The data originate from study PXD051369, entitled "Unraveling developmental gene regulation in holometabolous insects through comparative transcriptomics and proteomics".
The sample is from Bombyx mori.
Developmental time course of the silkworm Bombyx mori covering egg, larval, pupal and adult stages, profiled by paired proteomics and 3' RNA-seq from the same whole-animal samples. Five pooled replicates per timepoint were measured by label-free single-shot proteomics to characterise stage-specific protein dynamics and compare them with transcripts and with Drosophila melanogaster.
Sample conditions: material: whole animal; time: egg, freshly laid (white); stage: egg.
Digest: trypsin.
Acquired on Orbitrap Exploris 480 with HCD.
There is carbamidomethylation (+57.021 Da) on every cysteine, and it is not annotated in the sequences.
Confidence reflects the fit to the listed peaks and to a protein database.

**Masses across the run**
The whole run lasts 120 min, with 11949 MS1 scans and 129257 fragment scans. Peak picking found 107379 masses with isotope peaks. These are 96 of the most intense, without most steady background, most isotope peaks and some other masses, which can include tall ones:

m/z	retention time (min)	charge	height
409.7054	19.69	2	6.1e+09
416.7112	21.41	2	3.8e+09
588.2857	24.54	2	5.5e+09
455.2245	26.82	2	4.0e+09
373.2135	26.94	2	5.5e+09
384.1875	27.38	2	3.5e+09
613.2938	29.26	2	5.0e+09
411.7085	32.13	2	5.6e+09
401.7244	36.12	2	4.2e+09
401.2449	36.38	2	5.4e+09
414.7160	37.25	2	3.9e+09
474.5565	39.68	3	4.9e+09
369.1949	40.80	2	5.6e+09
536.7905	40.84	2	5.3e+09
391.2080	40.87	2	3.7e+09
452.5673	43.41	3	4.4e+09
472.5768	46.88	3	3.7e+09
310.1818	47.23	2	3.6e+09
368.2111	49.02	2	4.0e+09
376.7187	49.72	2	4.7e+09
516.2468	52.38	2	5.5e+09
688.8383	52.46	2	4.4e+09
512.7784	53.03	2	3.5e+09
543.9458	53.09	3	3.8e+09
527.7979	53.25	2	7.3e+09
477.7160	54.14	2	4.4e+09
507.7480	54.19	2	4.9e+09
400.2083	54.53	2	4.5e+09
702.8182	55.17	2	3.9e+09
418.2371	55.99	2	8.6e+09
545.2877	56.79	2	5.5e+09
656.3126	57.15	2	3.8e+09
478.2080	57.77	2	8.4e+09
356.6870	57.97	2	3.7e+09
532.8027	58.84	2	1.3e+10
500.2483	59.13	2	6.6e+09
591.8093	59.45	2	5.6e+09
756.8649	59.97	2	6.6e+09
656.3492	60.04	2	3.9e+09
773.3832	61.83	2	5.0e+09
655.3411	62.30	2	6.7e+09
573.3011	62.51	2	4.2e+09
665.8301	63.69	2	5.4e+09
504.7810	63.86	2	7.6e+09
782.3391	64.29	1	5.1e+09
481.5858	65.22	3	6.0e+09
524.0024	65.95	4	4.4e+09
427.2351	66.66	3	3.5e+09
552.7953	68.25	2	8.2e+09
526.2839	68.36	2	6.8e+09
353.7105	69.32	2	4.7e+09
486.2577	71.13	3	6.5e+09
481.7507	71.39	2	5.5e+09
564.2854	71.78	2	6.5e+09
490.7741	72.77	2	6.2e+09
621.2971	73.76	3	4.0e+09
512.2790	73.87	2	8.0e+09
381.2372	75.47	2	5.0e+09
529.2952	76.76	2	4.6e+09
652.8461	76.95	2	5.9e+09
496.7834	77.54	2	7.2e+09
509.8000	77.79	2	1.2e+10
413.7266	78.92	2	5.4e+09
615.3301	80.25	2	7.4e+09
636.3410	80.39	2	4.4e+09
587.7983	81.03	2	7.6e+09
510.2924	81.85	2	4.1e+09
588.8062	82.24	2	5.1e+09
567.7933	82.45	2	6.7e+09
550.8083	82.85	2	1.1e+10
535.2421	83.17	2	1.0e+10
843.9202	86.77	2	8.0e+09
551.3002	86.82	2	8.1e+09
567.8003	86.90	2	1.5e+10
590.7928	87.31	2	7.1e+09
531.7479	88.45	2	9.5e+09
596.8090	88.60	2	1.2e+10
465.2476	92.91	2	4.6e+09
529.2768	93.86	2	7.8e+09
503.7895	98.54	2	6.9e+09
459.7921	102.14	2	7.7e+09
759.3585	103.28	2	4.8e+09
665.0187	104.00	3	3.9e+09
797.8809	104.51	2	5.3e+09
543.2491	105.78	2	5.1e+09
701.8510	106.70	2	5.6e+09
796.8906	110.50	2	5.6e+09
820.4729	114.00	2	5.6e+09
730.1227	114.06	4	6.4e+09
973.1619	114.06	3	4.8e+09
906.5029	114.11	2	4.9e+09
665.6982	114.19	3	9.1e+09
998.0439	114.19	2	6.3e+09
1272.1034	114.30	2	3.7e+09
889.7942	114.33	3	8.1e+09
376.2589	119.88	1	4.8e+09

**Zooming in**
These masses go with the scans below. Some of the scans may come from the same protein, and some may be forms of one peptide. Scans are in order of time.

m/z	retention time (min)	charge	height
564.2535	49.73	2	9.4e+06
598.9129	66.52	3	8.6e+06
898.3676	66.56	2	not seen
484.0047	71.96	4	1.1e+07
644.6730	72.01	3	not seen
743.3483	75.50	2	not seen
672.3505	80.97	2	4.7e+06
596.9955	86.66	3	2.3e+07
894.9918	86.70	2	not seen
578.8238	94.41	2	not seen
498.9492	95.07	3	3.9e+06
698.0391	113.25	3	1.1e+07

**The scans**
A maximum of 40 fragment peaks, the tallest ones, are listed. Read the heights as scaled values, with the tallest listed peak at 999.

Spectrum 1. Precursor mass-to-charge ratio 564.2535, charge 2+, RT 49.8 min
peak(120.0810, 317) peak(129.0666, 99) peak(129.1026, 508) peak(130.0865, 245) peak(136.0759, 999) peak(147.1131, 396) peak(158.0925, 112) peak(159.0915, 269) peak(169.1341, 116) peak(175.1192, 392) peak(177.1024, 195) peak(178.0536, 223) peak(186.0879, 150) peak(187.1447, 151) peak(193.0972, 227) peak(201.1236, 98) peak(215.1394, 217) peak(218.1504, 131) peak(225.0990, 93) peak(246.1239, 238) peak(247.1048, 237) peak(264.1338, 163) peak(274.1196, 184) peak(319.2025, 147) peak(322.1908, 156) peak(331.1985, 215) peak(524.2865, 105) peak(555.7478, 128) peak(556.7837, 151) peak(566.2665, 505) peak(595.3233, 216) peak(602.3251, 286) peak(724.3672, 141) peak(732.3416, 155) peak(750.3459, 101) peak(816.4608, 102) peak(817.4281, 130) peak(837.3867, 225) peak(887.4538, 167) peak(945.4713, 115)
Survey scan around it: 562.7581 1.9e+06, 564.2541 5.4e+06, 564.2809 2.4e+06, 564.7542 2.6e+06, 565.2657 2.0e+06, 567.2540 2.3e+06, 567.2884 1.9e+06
Interpreted peaks: y_1 (147.1131); y_2 (218.1504); y_3 (319.2025); y_1-H2O (129.1026); y_1-NH3 (130.0865); y_2-NH3 (201.1236); b_2-H2O (274.1196); a_2 (264.1338); p-NH3^2 (555.7478); Imm-Y (136.0759); Imm-W (159.0915)
Peptide candidates:
#1 QYSWEDTAK: fairly confident, 90%
Source protein: Cytochrome b5 (100127129, Q2F5S4)

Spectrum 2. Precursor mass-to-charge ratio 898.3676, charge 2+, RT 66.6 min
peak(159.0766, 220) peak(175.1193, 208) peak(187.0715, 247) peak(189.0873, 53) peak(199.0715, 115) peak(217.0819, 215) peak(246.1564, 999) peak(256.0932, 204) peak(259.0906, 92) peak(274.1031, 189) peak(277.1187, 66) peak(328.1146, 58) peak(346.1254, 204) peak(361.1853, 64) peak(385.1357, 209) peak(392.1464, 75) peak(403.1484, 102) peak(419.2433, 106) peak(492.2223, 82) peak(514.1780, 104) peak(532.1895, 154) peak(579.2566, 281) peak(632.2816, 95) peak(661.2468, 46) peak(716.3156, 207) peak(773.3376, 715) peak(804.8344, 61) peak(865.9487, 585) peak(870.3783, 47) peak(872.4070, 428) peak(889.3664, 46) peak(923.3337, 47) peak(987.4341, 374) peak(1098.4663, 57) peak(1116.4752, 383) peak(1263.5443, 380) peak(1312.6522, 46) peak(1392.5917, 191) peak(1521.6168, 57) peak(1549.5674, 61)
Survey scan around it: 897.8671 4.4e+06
Interpreted peaks: y_1 (175.1193); y_2 (246.1564); y_3 (361.1853); y_4 (492.2223); y_5 (579.2566); y_6 (716.3156); y_7 (773.3376); y_8 (872.4070); y_9 (987.4341); y_10 (1116.4752); y_11 (1263.5443); y_11^2 (632.2816); y_12 (1392.5917); y_13 (1521.6168); y_14^2 (804.8344); b_2 (187.0715); b_3 (274.1031); b_4 (403.1484); b_5 (532.1895); b_8 (923.3337); b_14 (1549.5674); y_10-H2O (1098.4663); b_3-H2O (256.0932); b_4-H2O (385.1357); b_5-H2O (514.1780); b_6-H2O (661.2468); a_2 (159.0766); SE-CO internal (189.0873); SE-H2O internal (199.0715); SE internal (217.0819); EE internal (259.0906); EF internal (277.1187); SEE-H2O internal (328.1146); SEE internal (346.1254); FED internal (392.1464)
Peptide candidates:
#1 DASEEFEDVGHSMDAR at M+1: confident, 99%
Source protein: Cytochrome b5 (100127129, Q2F5S4)

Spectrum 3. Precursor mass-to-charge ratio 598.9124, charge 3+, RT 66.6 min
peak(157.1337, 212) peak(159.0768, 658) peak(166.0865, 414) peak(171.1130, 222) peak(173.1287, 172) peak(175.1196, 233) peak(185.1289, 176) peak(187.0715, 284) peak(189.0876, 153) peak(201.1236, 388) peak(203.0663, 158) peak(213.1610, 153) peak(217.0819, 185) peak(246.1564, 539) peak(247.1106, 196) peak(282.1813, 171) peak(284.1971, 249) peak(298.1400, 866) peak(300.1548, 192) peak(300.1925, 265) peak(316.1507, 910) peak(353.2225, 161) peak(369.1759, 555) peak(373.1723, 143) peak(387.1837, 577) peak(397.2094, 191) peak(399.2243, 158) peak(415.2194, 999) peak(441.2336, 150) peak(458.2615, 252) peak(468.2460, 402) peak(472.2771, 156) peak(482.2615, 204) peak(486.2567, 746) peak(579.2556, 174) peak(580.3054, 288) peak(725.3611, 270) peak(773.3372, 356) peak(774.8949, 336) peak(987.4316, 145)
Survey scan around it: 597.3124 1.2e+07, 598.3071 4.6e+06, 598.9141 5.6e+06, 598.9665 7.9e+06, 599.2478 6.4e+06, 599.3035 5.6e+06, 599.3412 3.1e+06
Interpreted peaks: y_1 (175.1196); y_2 (246.1564); y_5 (579.2556); y_7 (773.3372); y_9 (987.4316); b_2 (187.0715); a_2 (159.0768)
Peptide candidates:
#1 DASEEFEDVGHSMDAR: fairly confident, 90%
Source protein: Cytochrome b5 (100127129, Q2F5S4)

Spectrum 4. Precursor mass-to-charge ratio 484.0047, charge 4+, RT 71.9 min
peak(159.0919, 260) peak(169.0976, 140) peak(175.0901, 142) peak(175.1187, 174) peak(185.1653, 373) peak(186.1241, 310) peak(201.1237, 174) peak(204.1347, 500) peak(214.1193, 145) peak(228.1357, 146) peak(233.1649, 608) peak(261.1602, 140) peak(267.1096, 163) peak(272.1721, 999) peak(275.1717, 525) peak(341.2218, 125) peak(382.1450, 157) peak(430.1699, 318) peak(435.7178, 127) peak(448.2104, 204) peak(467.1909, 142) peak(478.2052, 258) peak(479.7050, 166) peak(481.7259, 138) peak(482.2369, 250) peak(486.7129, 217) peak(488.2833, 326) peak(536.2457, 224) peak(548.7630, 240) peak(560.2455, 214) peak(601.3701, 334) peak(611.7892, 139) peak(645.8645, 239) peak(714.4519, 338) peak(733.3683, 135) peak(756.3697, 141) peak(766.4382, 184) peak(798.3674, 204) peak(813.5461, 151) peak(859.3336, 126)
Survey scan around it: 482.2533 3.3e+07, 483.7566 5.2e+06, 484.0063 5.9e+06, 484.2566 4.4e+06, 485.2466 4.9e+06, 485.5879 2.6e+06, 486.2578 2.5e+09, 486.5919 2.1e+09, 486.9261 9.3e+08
Interpreted peaks: y_2 (204.1347); y_3 (275.1717); y_5 (488.2833); y_6 (601.3701); y_7 (714.4519); y_13^2 (645.8645); b_2 (261.1602); b_10^2 (560.2455); y_2-H2O (186.1241); a_2 (233.1649); VAG internal (228.1357); LIN internal (341.2218); PGGHE internal (478.2052)
Peptide candidates:
#1 FLDEHPGGHEVLINVAGK at M+1: fairly confident, 90%
Source protein: Cytochrome b5 (100127129, Q2F5S4)

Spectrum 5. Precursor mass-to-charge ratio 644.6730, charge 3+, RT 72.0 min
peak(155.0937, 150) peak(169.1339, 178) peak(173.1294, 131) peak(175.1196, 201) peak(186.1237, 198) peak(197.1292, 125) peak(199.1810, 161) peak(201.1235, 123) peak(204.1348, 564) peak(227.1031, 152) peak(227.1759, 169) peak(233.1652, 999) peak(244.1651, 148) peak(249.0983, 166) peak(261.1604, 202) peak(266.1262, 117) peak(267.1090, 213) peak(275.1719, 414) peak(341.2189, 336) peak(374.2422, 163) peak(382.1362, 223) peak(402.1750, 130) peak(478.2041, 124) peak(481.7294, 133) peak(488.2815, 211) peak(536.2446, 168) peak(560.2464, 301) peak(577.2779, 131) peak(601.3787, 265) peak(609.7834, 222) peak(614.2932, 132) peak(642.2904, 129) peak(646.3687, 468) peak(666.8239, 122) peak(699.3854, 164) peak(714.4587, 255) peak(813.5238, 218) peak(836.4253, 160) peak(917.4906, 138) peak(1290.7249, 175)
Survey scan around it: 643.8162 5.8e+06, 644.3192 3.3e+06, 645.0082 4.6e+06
Interpreted peaks: y_2 (204.1348); y_3 (275.1719); y_4 (374.2422); y_5 (488.2815); y_6 (601.3787); y_7 (714.4587); y_8 (813.5238); y_13 (1290.7249); y_16^2 (836.4253); b_2 (261.1604); b_5 (642.2904); b_10^2 (560.2464); b_11^2 (609.7834); y_2-H2O (186.1237); a_2 (233.1652); a_5 (614.2932); LI-CO internal (199.1810); LI internal (227.1759); EH-H2O internal (249.0983); EH internal (267.1090); LIN internal (341.2189); DEH internal (382.1362); PGGHE internal (478.2041); PGGHEV internal (577.2779)
Peptide candidates:
#1 FLDEHPGGHEVLINVAGK: confident, 99%
Source protein: Cytochrome b5 (100127129, Q2F5S4)

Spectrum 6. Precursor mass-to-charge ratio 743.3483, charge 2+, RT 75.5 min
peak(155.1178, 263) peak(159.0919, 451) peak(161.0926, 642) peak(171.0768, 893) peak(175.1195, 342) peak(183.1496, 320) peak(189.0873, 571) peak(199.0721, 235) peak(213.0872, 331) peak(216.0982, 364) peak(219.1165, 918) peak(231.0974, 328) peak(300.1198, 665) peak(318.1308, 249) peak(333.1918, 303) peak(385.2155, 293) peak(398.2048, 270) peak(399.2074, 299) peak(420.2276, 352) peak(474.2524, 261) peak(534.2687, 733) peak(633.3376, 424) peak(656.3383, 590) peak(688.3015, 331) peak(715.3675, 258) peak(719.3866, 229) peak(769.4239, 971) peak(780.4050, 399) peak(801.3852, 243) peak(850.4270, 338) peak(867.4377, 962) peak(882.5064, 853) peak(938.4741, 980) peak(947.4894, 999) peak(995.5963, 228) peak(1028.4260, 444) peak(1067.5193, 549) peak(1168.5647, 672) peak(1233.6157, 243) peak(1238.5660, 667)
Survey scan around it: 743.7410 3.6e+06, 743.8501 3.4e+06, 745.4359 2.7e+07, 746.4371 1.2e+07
Interpreted peaks: y_2 (333.1918); y_3 (420.2276); y_4 (534.2687); y_5 (633.3376); y_6 (780.4050); y_7 (867.4377); y_8 (938.4741); y_9 (1067.5193); y_10 (1168.5647); b_2 (189.0873); b_3 (318.1308); b_2-H2O (171.0768); b_3-H2O (300.1198); a_2 (161.0926); ET-H2O internal (213.0872); ET internal (231.0974); Imm-W (159.0919)
Peptide candidates:
#1 TSETEASFVNSWK: confident, 99%
Source protein: Cytochrome b5 (100127129, Q2F5S4)

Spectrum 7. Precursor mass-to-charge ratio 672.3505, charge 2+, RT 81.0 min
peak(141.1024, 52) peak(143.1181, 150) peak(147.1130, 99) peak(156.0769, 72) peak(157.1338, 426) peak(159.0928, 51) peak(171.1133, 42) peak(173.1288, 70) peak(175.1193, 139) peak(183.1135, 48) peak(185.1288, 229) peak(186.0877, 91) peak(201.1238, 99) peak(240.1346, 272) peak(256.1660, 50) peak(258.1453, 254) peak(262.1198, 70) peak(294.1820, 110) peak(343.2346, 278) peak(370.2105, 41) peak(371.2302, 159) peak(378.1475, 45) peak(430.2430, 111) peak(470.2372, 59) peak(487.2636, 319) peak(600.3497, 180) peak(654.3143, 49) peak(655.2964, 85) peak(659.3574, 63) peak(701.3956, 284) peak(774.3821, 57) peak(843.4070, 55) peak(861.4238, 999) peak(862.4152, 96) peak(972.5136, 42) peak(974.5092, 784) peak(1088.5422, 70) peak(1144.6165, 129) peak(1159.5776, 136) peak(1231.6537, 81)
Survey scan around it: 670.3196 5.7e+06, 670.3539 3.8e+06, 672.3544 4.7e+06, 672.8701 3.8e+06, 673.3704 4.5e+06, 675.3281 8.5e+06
Interpreted peaks: y_1 (147.1130); y_2 (294.1820); y_5 (659.3574); y_6 (774.3821); y_7 (861.4238); y_8 (974.5092); y_9 (1088.5422); y_10 (1159.5776); b_2 (185.1288); b_3 (256.1660); b_4 (370.2105); y_7-H2O (843.4070); a_2 (157.1338); AN internal (186.0877)
Peptide candidates:
#1 AIANLSDLDHFK: confident, 99%
Source protein: Glutaminyl-peptide cyclotransferase (A0A8R2GA92)
Probably mixed in: LSGIICTIGPASR/2 at m/z 672.87, with y_1 (175.1193); b_2 (201.1238); b_3 (258.1453); b_4 (371.2302); y_4 (430.2430); y_5 (487.2636); y_6 (600.3497); y_7 (701.3956); y_11 (1144.6165); y_12 (1231.6537)

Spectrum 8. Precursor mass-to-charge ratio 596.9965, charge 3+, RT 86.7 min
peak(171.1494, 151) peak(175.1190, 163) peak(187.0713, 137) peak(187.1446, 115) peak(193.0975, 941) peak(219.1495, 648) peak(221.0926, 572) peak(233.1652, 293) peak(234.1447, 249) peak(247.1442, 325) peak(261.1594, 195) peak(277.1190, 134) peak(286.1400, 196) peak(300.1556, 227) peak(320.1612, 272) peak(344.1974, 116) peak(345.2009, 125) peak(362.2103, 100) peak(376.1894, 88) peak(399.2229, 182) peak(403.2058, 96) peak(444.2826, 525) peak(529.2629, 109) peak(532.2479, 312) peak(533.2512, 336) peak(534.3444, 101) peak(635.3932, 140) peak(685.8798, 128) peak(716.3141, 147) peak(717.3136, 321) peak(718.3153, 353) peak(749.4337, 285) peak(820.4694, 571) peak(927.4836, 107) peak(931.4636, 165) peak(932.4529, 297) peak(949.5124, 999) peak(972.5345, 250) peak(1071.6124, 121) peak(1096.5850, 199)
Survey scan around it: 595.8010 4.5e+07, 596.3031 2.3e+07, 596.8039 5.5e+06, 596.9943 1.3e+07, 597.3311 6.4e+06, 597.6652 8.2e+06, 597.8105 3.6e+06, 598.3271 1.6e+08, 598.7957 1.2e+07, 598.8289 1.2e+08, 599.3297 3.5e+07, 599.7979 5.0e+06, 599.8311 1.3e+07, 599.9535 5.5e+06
Interpreted peaks: y_2 (234.1447); y_4 (444.2826); y_9 (972.5345); y_10 (1071.6124); y_13^2 (685.8798); b_2 (221.0926); b_3 (320.1612); a_2 (193.0975); VGE internal (286.1400); GEL internal (300.1556); YVV internal (362.2103); VGEL internal (399.2229)
Peptide candidates:
#1 GYVVGELVDADKVPISK: fairly confident, 90%
Source protein: Cytochrome b5 (100127129, Q2F5S4)

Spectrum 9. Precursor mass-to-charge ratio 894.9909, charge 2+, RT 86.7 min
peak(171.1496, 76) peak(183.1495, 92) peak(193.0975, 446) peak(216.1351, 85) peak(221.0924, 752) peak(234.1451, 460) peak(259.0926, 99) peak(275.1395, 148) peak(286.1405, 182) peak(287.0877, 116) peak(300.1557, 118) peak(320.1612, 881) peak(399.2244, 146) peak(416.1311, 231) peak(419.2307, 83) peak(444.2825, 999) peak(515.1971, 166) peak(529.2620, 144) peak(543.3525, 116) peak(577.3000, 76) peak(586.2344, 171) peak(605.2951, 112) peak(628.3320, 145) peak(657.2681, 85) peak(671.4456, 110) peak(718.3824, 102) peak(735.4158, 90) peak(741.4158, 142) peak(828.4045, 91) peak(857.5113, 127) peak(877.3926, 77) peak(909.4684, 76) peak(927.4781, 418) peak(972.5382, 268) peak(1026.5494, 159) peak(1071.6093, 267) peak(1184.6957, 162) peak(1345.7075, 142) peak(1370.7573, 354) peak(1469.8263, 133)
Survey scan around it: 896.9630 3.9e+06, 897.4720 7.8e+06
Same neutral mass as scan 8, in a different charge state and at about the same time. Shared peaks include that scan's b_2, b_3, y_2, y_4, y_9 and y_10.
Interpreted peaks: y_2 (234.1451); y_4 (444.2825); y_5 (543.3525); y_6 (671.4456); y_8 (857.5113); y_9 (972.5382); y_10 (1071.6093); y_11 (1184.6957); y_13 (1370.7573); y_14 (1469.8263); y_14^2 (735.4158); b_2 (221.0924); b_3 (320.1612); b_4 (419.2307); b_6 (605.2951); b_7 (718.3824); b_13 (1345.7075); y_2-H2O (216.1351); a_2 (193.0975); a_6 (577.3000); VGE internal (286.1405); GEL internal (300.1557); VGEL internal (399.2244)
Peptide candidates:
#1 GYVVGELVDADKVPISK: confident, 99%
Source protein: Cytochrome b5 (100127129, Q2F5S4)

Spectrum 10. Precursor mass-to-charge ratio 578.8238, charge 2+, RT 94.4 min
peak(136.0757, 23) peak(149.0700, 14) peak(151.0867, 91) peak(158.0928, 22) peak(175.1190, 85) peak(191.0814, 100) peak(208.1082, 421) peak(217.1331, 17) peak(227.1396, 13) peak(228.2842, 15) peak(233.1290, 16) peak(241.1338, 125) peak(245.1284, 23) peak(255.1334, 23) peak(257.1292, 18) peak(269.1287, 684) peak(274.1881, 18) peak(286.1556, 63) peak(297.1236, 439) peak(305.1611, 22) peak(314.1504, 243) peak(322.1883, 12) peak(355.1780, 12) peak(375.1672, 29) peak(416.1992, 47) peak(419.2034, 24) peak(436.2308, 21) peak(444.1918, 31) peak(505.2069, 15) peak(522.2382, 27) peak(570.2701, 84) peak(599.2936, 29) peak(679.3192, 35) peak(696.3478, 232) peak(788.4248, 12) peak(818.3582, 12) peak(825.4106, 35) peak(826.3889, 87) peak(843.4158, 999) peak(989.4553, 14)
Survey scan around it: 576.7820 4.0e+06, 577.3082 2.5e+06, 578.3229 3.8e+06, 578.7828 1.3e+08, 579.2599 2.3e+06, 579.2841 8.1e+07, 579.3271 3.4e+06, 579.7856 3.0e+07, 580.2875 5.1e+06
Interpreted peaks: none made
Peptide candidates: no confident match

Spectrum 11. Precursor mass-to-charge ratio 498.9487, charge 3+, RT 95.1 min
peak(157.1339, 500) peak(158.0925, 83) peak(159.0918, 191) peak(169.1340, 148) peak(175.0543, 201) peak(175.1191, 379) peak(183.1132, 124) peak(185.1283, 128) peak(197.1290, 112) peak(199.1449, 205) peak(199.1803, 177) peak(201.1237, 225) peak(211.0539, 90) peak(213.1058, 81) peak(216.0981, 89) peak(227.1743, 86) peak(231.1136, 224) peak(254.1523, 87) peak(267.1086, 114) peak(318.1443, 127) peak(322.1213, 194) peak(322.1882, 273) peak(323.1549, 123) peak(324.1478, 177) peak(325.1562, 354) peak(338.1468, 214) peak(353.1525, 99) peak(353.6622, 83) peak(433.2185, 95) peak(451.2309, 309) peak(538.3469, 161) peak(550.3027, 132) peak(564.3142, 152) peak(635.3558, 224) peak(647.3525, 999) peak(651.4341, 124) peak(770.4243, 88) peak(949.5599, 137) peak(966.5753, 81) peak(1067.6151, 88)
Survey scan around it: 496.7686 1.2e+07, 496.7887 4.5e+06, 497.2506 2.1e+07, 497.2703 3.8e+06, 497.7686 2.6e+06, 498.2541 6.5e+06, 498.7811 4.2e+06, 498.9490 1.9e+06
Interpreted peaks: y_1 (175.1191); y_4 (538.3469); y_5 (651.4341); y_8 (966.5753); y_9 (1067.6151); b_2 (185.1283); y_1-NH3 (158.0925); a_2 (157.1339)
Peptide candidates:
#1 AINETDSLLHILR: confident, 99%
Source protein: Nuclear receptor-binding factor 2 MIT domain-containing protein (101741647, A0A8R2ALB5)

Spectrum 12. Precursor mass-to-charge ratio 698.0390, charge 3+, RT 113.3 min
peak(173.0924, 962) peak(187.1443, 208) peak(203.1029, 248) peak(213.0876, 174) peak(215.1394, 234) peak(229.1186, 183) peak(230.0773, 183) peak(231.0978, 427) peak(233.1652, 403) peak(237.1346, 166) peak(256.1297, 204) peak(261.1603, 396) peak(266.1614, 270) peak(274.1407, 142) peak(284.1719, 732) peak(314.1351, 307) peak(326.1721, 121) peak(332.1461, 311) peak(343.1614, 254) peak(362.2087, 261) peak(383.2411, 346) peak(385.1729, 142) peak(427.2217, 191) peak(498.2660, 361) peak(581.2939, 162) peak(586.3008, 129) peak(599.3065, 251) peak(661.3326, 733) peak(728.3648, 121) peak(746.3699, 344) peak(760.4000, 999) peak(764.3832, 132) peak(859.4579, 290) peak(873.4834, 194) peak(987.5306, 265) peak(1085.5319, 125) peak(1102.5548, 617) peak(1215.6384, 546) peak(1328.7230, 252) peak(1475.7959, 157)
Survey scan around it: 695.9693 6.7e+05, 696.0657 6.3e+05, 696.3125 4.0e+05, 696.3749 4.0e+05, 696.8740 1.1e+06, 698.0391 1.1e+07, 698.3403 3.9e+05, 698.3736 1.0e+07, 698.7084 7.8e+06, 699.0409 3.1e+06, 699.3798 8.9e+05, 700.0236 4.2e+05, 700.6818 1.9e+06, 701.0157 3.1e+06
Interpreted peaks: y_2 (284.1719); y_3 (383.2411); y_4 (498.2660); y_5 (661.3326); y_6 (760.4000); y_7 (873.4834); y_8 (987.5306); y_9 (1102.5548); y_10 (1215.6384); y_11 (1328.7230); y_12 (1475.7959); b_2 (173.0924); b_3 (274.1407); b_7 (764.3832); y_2-H2O (266.1614); y_9-NH3 (1085.5319); b_3-H2O (256.1297); b_4-H2O (385.1729); b_6-H2O (599.3065); b_7-H2O (746.3699); b_8-H2O (859.4579); TL-CO internal (187.1443); TE-CO internal (203.1029); TE-H2O internal (213.0876); TL internal (215.1394); ID internal (229.1186); DN internal (230.0773); TE internal (231.0978); LF-CO internal (233.1652); VH internal (237.1346); LF internal (261.1603); TET-H2O internal (314.1351); TET internal (332.1461); IDN internal (343.1614); TLF internal (362.2087)
Peptide candidates:
#1 TATETLFIIDNIVYDVHK: confident, 99%
Source protein: Cytochrome b5 (100127129, Q2F5S4)

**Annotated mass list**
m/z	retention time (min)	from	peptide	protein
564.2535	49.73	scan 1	QYSWEDTAK	Cytochrome b5 (Q2F5S4)
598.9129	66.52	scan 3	DASEEFEDVGHSMDAR	Cytochrome b5 (Q2F5S4)
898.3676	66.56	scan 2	DASEEFEDVGHSMDAR at M+1	Cytochrome b5 (Q2F5S4)
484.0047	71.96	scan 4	FLDEHPGGHEVLINVAGK at M+1	Cytochrome b5 (Q2F5S4)
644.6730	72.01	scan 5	FLDEHPGGHEVLINVAGK	Cytochrome b5 (Q2F5S4)
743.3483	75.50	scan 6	TSETEASFVNSWK	Cytochrome b5 (Q2F5S4)
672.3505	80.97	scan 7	AIANLSDLDHFK	Glutaminyl-peptide cyclotransferase (A0A8R2GA92)
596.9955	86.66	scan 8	GYVVGELVDADKVPISK	Cytochrome b5 (Q2F5S4)
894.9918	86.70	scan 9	GYVVGELVDADKVPISK	Cytochrome b5 (Q2F5S4)
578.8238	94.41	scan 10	unassigned	-
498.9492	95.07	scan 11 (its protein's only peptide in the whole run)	AINETDSLLHILR	Nuclear receptor-binding factor 2 MIT domain-containing protein (A0A8R2ALB5) (rests on one peptide)
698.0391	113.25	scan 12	TATETLFIIDNIVYDVHK	Cytochrome b5 (Q2F5S4)

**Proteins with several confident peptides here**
- Scans 1, 2, 3, 4, 5, 6, 8, 9 and 12: 6 peptides of Cytochrome b5 (100127129, Q2F5S4). These scans cover residues 18-69, 74-90 and 92-113 of its 131 residues.